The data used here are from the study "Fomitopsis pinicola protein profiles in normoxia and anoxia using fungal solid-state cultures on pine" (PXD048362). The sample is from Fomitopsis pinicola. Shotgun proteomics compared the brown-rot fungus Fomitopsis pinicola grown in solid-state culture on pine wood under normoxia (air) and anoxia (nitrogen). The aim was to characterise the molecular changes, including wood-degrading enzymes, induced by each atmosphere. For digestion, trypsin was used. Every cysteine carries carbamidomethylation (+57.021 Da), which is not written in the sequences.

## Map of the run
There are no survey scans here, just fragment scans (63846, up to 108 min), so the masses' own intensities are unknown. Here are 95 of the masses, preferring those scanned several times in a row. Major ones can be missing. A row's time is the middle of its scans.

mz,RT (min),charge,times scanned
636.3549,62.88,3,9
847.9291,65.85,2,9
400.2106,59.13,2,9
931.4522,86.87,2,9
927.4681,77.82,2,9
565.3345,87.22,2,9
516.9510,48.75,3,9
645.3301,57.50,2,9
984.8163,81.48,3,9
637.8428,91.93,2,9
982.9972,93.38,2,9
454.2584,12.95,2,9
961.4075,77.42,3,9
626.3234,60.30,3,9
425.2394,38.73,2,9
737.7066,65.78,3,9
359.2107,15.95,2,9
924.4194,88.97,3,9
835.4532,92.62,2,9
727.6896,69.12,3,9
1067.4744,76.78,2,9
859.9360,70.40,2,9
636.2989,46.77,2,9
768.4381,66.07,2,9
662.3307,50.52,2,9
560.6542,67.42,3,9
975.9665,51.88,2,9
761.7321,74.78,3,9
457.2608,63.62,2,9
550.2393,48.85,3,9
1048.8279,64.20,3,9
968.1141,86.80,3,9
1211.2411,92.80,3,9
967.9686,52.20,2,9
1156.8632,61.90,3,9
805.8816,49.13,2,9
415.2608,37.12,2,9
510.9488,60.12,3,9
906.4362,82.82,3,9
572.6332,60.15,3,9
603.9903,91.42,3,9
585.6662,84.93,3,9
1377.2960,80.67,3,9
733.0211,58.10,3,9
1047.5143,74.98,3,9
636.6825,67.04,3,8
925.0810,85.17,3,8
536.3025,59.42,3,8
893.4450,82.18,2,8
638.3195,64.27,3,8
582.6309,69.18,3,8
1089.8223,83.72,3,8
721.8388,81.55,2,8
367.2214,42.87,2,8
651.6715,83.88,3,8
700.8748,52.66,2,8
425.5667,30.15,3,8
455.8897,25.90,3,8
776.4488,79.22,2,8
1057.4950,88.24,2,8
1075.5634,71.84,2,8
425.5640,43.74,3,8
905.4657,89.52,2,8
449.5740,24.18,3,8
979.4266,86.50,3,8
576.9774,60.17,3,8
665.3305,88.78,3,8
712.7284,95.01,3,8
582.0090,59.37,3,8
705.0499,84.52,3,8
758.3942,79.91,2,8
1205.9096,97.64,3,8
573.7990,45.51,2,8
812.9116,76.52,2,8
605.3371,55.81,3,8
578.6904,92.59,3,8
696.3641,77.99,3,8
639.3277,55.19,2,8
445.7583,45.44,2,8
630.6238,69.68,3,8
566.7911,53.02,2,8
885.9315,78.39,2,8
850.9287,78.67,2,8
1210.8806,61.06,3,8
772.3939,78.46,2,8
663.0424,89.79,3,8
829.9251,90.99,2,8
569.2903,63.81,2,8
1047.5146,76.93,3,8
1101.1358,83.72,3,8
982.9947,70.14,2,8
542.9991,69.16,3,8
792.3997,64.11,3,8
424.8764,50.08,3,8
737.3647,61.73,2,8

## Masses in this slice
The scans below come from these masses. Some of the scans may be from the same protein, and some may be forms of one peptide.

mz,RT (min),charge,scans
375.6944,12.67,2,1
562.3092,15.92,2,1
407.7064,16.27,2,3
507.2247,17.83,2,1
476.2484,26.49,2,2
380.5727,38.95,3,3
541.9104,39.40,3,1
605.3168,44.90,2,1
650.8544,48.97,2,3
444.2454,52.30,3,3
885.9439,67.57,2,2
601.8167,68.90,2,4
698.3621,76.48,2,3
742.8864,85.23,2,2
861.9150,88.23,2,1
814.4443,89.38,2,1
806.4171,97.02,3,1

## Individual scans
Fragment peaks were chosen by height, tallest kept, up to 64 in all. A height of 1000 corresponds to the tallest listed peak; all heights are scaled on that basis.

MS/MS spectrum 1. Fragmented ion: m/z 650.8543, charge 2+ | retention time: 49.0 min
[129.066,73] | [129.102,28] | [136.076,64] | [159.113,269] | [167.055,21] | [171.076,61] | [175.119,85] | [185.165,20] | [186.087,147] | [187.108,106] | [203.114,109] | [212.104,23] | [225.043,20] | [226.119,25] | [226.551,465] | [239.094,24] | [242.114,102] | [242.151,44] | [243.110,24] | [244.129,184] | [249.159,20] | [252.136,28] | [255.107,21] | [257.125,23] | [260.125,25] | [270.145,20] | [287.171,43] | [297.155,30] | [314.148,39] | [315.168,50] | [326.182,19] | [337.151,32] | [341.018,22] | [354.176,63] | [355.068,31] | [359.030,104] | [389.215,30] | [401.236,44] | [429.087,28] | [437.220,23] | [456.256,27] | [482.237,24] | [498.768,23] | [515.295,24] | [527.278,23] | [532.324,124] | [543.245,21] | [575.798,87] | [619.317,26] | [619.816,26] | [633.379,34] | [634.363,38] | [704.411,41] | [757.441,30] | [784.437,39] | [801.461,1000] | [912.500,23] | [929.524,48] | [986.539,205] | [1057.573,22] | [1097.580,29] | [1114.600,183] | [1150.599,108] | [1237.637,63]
Potential peptides: {"SVGAGQPATPFLR": "99%"}
Protein: Uncharacterized protein (FOMPIDRAFT_46921, S8E824, Fomitopsis schrenkii)
Assigned peaks: 129.066 internal GA, 159.113 a2, 175.119 y1, 186.087 internal GQ, 187.108 b2, 226.119 b3-H2O, 244.129 b3, 252.136 internal PAT-H2O, 257.125 internal AGQ, 270.145 internal PAT, 287.171 a4, 297.155 b4-H2O, 314.148 internal GAGQ, 315.168 b4, 354.176 b5-H2O, 401.236 y7^2, 456.256 y8-H2O^2, 482.237 b6-H2O, 515.295 y4-NH3, 532.324 y4, 633.379 y5, 704.411 y6, 784.437 y7-NH3, 801.461 y7, 912.500 y8-NH3, 929.524 y8, 986.539 y9, 1057.573 y10, 1097.580 y11-NH3, 1114.600 y11

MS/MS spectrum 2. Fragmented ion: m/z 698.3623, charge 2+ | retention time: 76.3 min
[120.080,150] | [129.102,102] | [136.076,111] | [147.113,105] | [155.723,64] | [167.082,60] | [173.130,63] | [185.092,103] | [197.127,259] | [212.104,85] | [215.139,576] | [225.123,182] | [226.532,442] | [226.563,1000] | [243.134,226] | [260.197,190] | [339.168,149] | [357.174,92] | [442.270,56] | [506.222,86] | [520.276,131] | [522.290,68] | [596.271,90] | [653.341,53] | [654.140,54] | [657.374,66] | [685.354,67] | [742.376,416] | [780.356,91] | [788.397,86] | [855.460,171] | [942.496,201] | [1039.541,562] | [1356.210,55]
Potential peptides: {"ELNPSIGYFDLK": "99%"}
Protein: Delta(14)-sterol reductase ERG24 (FOMPIDRAFT_1111610, S8EIY5, Fomitopsis schrenkii)
Assigned peaks: 120.080 F immonium, 129.102 y1-H2O, 136.076 Y immonium, 147.113 y1, 167.082 internal PS-H2O, 185.092 internal PS, 212.104 internal NP, 215.139 a2, 225.123 b2-H2O, 243.134 b2, 260.197 y2, 339.168 b3-H2O, 357.174 b3, 520.276 y9^2, 522.290 y4, 685.354 y5, 742.376 y6, 855.460 y7, 942.496 y8, 1039.541 y9

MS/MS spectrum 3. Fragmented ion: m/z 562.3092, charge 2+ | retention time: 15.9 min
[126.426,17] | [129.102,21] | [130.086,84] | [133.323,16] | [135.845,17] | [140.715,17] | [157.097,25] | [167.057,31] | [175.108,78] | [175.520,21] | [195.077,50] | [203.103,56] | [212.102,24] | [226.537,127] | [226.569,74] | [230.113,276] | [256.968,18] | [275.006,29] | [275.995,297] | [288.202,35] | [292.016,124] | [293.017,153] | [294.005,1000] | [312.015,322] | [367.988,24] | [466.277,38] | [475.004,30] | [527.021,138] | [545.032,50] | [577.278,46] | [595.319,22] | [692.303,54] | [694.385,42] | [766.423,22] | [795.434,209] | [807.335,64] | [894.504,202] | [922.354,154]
Potential peptides: {"TQVTVEYRK": "99%"}
Protein: S-adenosylmethionine synthase (FOMPIDRAFT_1025924, S8DPI6, Fomitopsis schrenkii)
Assigned peaks: 129.102 y1-H2O, 130.086 y1-NH3, 212.102 b2-H2O, 230.113 b2, 466.277 y3, 595.319 y4, 694.385 y5, 795.434 y6, 894.504 y7

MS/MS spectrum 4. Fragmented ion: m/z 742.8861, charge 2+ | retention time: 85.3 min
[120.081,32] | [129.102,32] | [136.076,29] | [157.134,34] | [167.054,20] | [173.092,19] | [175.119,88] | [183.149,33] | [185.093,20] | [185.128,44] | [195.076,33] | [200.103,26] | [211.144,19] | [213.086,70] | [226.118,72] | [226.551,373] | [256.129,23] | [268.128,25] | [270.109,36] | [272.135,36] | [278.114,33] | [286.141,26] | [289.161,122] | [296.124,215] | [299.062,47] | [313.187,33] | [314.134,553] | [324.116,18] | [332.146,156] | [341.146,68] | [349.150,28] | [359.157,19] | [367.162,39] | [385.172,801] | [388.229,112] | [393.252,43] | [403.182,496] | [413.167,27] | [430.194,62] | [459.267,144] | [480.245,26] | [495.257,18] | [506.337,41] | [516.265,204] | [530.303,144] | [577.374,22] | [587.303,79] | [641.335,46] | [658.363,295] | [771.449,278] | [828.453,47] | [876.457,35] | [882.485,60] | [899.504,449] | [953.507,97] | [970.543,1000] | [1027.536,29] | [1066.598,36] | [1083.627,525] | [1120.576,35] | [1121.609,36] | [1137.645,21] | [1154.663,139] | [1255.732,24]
Potential peptides: {"LPPVVLAYSDPQDA": "60%"}
Protein: Uncharacterized protein (FOMPIDRAFT_46921, S8E824, Fomitopsis schrenkii), if the peptide is right
Assigned peaks: 136.076 Y immonium, 183.149 a2, 211.144 b2, 413.167 y4-NH3, 430.194 y4, 506.337 b5

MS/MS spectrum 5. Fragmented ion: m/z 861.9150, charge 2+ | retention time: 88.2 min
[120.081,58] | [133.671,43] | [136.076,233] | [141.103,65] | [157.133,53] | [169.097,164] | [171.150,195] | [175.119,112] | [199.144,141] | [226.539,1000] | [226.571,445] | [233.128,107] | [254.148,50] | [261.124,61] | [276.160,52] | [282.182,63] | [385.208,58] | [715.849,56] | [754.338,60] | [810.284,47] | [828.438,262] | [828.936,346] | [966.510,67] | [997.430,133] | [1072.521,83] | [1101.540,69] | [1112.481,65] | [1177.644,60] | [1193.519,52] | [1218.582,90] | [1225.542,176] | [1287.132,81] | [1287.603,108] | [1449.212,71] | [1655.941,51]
Potential peptides: {"VVEGILDGWDDTFEK": "90%"}
Protein: Purine nucleoside permease (FOMPIDRAFT_1033525, S8DRZ9, Fomitopsis schrenkii)
Assigned peaks: 120.081 F immonium, 171.150 a2, 199.144 b2, 276.160 y2, 385.208 b4, 754.338 y6, 997.430 y8, 1225.542 y10

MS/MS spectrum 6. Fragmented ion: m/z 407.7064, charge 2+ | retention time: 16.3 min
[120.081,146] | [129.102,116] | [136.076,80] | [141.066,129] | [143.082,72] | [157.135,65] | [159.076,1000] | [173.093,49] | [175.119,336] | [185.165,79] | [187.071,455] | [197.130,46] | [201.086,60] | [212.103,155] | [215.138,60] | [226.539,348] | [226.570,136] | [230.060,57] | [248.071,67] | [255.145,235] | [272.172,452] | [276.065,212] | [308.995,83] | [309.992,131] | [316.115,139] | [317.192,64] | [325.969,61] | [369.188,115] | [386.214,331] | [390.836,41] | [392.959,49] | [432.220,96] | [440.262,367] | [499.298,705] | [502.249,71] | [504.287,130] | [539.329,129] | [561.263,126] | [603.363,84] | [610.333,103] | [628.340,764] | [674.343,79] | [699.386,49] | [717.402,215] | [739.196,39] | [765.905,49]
Potential peptides: {"DAELNPR": "99%"}
Protein: Delta(14)-sterol reductase ERG24 (FOMPIDRAFT_1111610, S8EIY5, Fomitopsis schrenkii)
Assigned peaks: 159.076 a2, 173.093 internal AE-CO, 175.119 y1, 187.071 b2, 201.086 internal AE, 212.103 internal NP, 255.145 y2-NH3, 272.172 y2, 316.115 b3, 369.188 y3-NH3, 386.214 y3, 499.298 y4, 610.333 y5-H2O, 628.340 y5

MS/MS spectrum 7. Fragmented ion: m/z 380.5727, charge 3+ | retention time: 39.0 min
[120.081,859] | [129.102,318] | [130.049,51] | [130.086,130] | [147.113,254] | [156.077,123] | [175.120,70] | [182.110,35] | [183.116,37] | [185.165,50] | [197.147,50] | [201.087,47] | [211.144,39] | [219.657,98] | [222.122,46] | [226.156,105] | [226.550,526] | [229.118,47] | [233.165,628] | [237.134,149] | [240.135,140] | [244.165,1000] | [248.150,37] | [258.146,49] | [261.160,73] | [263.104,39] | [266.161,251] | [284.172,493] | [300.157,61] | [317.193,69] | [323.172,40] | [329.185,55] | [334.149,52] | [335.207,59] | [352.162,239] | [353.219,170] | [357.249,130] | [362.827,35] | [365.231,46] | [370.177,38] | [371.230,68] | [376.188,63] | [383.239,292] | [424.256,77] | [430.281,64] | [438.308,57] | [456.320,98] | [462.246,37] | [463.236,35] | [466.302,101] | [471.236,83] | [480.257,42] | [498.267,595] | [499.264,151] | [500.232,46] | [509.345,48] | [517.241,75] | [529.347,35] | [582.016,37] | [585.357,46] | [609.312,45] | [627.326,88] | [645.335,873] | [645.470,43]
Potential peptides: {"EKIIAEVIPK": "99%"}
Protein: S-adenosylmethionine synthase (FOMPIDRAFT_1025924, S8DPI6, Fomitopsis schrenkii)
Assigned peaks: 129.102 y1-H2O, 130.086 y1-NH3, 147.113 y1, 226.156 y2-H2O, 240.135 b2-H2O, 244.165 y2, 258.146 b2, 300.157 internal AEV, 353.219 b3-H2O, 357.249 y3, 371.230 b3, 438.308 y4-H2O, 456.320 y4, 466.302 b4-H2O, 585.357 y5

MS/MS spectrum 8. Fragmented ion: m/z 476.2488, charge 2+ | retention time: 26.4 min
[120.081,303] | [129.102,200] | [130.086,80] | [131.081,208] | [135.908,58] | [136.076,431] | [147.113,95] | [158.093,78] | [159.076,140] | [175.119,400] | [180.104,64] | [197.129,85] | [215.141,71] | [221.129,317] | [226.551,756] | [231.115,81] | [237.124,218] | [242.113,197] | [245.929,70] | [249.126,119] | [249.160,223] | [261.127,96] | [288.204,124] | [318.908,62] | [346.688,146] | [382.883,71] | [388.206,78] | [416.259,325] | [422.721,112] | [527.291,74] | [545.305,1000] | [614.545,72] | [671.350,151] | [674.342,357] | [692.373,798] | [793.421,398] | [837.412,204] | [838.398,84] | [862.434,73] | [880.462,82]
Potential peptides: {"ASTFEQIR": "99%"}
Protein: Uncharacterized protein (FOMPIDRAFT_46921, S8E824, Fomitopsis schrenkii)
Assigned peaks: 120.081 F immonium, 131.081 a2, 158.093 y1-NH3, 159.076 b2, 175.119 y1, 221.129 internal TF-CO, 231.115 internal TF-H2O, 242.113 b3-H2O, 249.126 internal TF, 288.204 y2, 346.688 y5^2, 388.206 y6-H2O^2, 416.259 y3, 527.291 y4-H2O, 545.305 y4, 692.373 y5, 793.421 y6

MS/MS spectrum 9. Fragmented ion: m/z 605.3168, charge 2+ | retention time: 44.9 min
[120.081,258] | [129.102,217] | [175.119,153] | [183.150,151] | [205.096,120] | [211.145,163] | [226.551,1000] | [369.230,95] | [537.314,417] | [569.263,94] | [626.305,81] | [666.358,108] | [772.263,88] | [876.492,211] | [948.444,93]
Potential peptides: {"FGEPLEPAPPR": "99%"}
Protein: Uncharacterized protein (FOMPIDRAFT_46921, S8E824, Fomitopsis schrenkii)
Assigned peaks: 120.081 F immonium, 175.119 y1, 183.150 internal PL-CO, 205.096 b2, 211.145 internal PL, 369.230 y3, 537.314 y5, 666.358 y6, 876.492 y8

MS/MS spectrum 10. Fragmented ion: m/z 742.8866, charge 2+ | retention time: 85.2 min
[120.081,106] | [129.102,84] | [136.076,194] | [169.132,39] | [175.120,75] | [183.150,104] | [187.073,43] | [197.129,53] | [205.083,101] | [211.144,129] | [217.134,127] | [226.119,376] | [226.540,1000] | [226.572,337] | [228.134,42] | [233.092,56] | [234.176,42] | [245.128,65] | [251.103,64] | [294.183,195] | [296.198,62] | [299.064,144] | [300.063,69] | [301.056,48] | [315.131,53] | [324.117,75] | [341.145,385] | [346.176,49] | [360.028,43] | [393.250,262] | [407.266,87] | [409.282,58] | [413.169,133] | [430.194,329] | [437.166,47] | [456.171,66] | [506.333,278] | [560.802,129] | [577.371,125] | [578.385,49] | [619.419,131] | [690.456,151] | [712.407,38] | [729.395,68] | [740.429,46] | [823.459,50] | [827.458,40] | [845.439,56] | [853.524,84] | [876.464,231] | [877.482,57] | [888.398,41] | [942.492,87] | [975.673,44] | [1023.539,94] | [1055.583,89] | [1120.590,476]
Potential peptides: {"LPPVVLAYSDPQDA": "99%"}
Protein: Uncharacterized protein (FOMPIDRAFT_46921, S8E824, Fomitopsis schrenkii)
Assigned peaks: 136.076 Y immonium, 183.150 a2, 187.073 y2-H2O, 205.083 y2, 211.144 b2, 294.183 internal PPV, 296.198 internal PVV, 315.131 y3-H2O, 341.145 internal DPQ, 393.250 internal PPVV, 407.266 b4, 409.282 internal PVVL, 413.169 y4-NH3, 430.194 y4, 437.166 internal AYSD, 456.171 internal DPQD, 506.333 b5, 577.371 internal PPVVLA, 619.419 b6, 690.456 b7, 853.524 b8, 1055.583 b10

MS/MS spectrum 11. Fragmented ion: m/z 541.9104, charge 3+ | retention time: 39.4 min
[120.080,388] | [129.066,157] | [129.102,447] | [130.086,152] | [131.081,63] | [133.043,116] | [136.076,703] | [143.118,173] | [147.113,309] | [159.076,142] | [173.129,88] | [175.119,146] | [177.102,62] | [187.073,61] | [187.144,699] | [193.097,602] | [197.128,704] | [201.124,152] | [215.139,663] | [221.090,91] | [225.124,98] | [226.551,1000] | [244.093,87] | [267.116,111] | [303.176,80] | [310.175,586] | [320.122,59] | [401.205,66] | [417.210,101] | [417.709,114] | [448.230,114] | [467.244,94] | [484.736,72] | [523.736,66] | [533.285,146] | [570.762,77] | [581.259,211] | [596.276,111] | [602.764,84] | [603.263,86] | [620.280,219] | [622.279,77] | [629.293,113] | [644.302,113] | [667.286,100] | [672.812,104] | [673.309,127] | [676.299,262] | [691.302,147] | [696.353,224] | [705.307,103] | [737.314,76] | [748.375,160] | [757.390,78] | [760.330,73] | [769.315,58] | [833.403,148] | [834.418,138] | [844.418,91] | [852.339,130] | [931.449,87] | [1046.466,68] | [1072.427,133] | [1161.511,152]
Potential peptides: {"EIGYDDSSKGFDYK": "99%"}
Protein: S-adenosylmethionine synthase (FOMPIDRAFT_1025924, S8DPI6, Fomitopsis schrenkii)
Assigned peaks: 120.080 F immonium, 129.102 y1-H2O, 130.086 y1-NH3, 136.076 Y immonium, 147.113 y1, 215.139 a2, 225.124 b2-H2O, 310.175 y2, 320.122 internal GFD, 523.736 y9^2, 581.259 y10^2, 629.293 y5, 691.302 y12^2, 757.390 y6, 844.418 y7, 931.449 y8, 1046.466 y9, 1161.511 y10
Probable co-eluting peptide: TGICGSDVHYMVAGR (3+, m/z 541.59): 159.076 b2, 175.119 y1, 303.176 y3, 533.285 y5, 696.353 y6, 833.403 y7

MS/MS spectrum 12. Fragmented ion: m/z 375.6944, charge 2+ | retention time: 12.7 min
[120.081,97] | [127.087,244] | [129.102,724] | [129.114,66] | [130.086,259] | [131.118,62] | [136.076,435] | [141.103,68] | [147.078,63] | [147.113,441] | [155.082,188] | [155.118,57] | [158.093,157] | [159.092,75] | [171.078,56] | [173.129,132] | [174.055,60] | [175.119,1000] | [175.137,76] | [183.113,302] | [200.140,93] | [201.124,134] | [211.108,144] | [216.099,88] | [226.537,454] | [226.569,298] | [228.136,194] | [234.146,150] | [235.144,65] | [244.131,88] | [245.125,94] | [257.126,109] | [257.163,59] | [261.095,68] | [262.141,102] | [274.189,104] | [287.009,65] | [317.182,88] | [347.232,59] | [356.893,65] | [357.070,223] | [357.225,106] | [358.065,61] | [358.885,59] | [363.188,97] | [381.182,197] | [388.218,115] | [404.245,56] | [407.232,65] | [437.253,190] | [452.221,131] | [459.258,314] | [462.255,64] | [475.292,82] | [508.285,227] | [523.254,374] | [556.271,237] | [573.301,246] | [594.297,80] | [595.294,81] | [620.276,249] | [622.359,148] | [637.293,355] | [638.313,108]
Potential peptides: {"LNAAM[+15.9949]SK": "99%"}
Protein: S-adenosylmethionine synthase (FOMPIDRAFT_1025924, S8DPI6, Fomitopsis schrenkii)
Assigned peaks: 129.102 y1-H2O, 130.086 y1-NH3, 147.113 y1, 200.140 a2, 211.108 b2-NH3, 228.136 b2, 234.146 y2, 257.126 internal NAA, 317.182 y3-CH4SO, 381.182 y3, 388.218 y4-CH4SO, 452.221 y4, 459.258 y5-CH4SO, 523.254 y5, 573.301 y6-CH4SO, 620.276 y6-NH3, 637.293 y6

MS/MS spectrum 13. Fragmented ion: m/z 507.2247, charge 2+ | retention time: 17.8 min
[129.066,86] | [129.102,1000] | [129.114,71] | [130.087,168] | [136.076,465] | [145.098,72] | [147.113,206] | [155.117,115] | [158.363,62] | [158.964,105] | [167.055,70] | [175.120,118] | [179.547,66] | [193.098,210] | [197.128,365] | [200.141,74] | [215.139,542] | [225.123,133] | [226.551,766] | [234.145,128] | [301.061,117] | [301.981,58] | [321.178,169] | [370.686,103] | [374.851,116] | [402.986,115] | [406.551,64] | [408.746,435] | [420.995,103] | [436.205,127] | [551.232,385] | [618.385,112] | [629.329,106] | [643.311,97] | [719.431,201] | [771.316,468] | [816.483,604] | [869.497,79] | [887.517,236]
Compared with scan 11, this peptide measures about 610.27 Da lighter. Shared peaks include scan 11's y1. Shifted by that mass: that scan's y7 to 234.145 (y2 here), y8 to 321.178 (y3 here), y10 to 551.232 (y5 here).
Potential peptides: {"EIGYDDSSK": "99%"}
Protein: S-adenosylmethionine synthase (FOMPIDRAFT_1025924, S8DPI6, Fomitopsis schrenkii)
Assigned peaks: 129.102 y1-H2O, 130.087 y1-NH3, 136.076 Y immonium, 147.113 y1, 215.139 a2, 225.123 b2-H2O, 234.145 y2, 321.178 y3, 436.205 y4, 551.232 y5, 771.316 y7

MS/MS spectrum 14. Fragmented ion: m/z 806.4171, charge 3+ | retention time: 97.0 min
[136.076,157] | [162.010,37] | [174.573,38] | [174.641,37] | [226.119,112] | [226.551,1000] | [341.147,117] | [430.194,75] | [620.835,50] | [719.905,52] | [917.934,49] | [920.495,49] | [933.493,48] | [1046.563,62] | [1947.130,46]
Potential peptides: {"ASTFEQIRLPPVVLAYSDPQDA": "60%"}
Protein: Uncharacterized protein (FOMPIDRAFT_46921, S8E824, Fomitopsis schrenkii), if the peptide is right
Assigned peaks: 136.076 Y immonium, 341.147 internal DPQ, 430.194 y4, 620.835 b11^2, 719.905 b13^2, 933.493 b8, 1046.563 b9

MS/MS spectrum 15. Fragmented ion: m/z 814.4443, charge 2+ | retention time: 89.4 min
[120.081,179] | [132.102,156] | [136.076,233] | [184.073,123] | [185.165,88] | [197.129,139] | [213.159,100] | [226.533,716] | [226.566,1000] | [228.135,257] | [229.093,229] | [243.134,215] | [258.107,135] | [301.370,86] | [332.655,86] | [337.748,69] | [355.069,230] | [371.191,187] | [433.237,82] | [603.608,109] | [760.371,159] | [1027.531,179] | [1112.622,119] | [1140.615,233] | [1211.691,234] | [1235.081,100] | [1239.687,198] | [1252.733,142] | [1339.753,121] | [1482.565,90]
Potential peptides: {"NNFDLRPGLIVQEL": "99%"}
Protein: S-adenosylmethionine synthase (FOMPIDRAFT_1025924, S8DPI6, Fomitopsis schrenkii)
Assigned peaks: 120.081 F immonium, 132.102 y1, 229.093 b2, 243.134 y2-H2O, 371.191 y3-H2O, 760.371 b6, 1027.531 b9, 1112.622 a10, 1140.615 b10, 1211.691 a11, 1239.687 b11, 1252.733 y11

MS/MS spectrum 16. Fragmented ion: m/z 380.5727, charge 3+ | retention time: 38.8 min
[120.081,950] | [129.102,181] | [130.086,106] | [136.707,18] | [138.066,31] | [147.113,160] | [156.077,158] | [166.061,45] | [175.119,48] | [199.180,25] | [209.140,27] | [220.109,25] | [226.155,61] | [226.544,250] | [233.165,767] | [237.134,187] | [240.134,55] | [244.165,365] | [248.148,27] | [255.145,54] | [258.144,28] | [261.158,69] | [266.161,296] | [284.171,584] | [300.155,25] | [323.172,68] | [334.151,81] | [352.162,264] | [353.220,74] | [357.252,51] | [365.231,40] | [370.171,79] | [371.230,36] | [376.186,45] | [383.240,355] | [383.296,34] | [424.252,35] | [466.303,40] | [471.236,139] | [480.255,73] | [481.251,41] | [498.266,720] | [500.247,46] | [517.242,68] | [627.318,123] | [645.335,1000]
Same precursor as scan 7 and at about the same time. Recurring here: scan 7's b2, b3, y1, y2 and y3.
Potential peptides: {"EKIIAEVIPK": "90%"}
Protein: S-adenosylmethionine synthase (FOMPIDRAFT_1025924, S8DPI6, Fomitopsis schrenkii)
Assigned peaks: 129.102 y1-H2O, 130.086 y1-NH3, 147.113 y1, 226.155 y2-H2O, 240.134 b2-H2O, 244.165 y2, 258.144 b2, 353.220 b3-H2O, 357.252 y3, 371.230 b3, 466.303 b4-H2O

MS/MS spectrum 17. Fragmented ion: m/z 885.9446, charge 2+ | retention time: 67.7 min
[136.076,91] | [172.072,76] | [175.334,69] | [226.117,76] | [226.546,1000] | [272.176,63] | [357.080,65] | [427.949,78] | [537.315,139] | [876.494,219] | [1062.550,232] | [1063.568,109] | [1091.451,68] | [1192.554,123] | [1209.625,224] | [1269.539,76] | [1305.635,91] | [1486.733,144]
Potential peptides: {"GNINYFGEPLEPAPPR": "90%"}
Protein: Uncharacterized protein (FOMPIDRAFT_46921, S8E824, Fomitopsis schrenkii)
Assigned peaks: 136.076 Y immonium, 172.072 b2, 537.315 y5, 876.494 y8, 1062.550 y10, 1209.625 y11, 1486.733 y13

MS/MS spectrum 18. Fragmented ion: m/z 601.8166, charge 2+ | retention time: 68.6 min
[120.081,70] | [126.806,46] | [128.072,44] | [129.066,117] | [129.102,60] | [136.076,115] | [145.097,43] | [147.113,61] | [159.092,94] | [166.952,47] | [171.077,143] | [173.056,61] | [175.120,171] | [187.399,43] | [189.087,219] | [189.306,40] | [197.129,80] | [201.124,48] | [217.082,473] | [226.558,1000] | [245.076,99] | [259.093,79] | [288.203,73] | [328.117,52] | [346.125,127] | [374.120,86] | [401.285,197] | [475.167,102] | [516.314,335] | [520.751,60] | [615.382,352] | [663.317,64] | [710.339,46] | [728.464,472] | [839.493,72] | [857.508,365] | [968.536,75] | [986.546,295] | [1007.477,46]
Potential peptides: {"TDEELVDIIR": "99%"}
Protein: S-adenosylmethionine synthase (FOMPIDRAFT_1025924, S8DPI6, Fomitopsis schrenkii)
Assigned peaks: 175.120 y1, 189.087 a2, 217.082 b2, 245.076 internal DE, 259.093 internal EE, 288.203 y2, 328.117 b3-H2O, 346.125 b3, 374.120 internal DEE, 401.285 y3, 475.167 b4, 516.314 y4, 615.382 y5, 728.464 y6, 839.493 y7-H2O, 857.508 y7, 968.536 y8-H2O, 986.546 y8

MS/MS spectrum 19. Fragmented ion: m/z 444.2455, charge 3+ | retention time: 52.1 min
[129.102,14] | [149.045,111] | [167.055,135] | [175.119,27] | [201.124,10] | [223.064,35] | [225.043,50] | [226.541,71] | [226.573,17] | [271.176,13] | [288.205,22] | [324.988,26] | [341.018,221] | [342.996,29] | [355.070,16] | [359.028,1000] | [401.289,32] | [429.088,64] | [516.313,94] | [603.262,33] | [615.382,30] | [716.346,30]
Relative to scan 18, the neutral mass is about 128.10 Da heavier. The peaks in common include scan 18's y1, y2, y3, y4 and y5. Shifted by that mass: that scan's b4 to 603.262 (b5 here).
Potential peptides: {"KTDEELVDIIR": "90%"}
Protein: S-adenosylmethionine synthase (FOMPIDRAFT_1025924, S8DPI6, Fomitopsis schrenkii)
Assigned peaks: 175.119 y1, 271.176 y2-NH3, 288.205 y2, 401.289 y3, 516.313 y4, 603.262 b5, 615.382 y5, 716.346 b6

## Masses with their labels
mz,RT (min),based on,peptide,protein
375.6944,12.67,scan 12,LNAAM[+15.9949]SK,S-adenosylmethionine synthase (S8DPI6)
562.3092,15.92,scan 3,TQVTVEYRK,S-adenosylmethionine synthase (S8DPI6)
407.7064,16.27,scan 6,DAELNPR,Delta(14)-sterol reductase ERG24 (S8EIY5)
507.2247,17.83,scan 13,EIGYDDSSK,S-adenosylmethionine synthase (S8DPI6)
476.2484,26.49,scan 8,ASTFEQIR,Uncharacterized protein (S8E824)
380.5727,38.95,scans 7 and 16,EKIIAEVIPK,S-adenosylmethionine synthase (S8DPI6)
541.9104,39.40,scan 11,EIGYDDSSKGFDYK,S-adenosylmethionine synthase (S8DPI6)
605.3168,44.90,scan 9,FGEPLEPAPPR,Uncharacterized protein (S8E824)
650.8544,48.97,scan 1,SVGAGQPATPFLR,Uncharacterized protein (S8E824)
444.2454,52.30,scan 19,KTDEELVDIIR,S-adenosylmethionine synthase (S8DPI6)
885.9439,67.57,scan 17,GNINYFGEPLEPAPPR,Uncharacterized protein (S8E824)
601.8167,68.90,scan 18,TDEELVDIIR,S-adenosylmethionine synthase (S8DPI6)
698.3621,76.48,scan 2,ELNPSIGYFDLK,Delta(14)-sterol reductase ERG24 (S8EIY5)
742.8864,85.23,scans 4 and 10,LPPVVLAYSDPQDA,Uncharacterized protein (S8E824)
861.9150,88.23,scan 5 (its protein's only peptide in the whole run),VVEGILDGWDDTFEK,Purine nucleoside permease (S8DRZ9) (rests on one peptide)
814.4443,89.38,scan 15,NNFDLRPGLIVQEL,S-adenosylmethionine synthase (S8DPI6)
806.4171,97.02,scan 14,ASTFEQIRLPPVVLAYSDPQDA (uncertain),"Uncharacterized protein (S8E824), if the peptide is right"

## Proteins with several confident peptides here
- Scans 1, 8, 9, 10 and 17: 5 peptides of Uncharacterized protein (FOMPIDRAFT_46921, S8E824, Fomitopsis schrenkii). These scans cover residues 23-51 and 221-242 of its 242 residues. Scans 4 and 14 may belong here too.
- Scans 2 and 6: 2 peptides of Delta(14)-sterol reductase ERG24 (FOMPIDRAFT_1111610, S8EIY5, Fomitopsis schrenkii). These scans cover residues 11-17 and 198-209 of its 438 residues.
- Scans 3, 7, 11, 12, 13, 15, 16, 18 and 19: 8 peptides of S-adenosylmethionine synthase (FOMPIDRAFT_1025924, S8DPI6, Fomitopsis schrenkii). These scans cover residues 88-101, 158-164, 180-188, 222-231 and 338-362 of its 393 residues.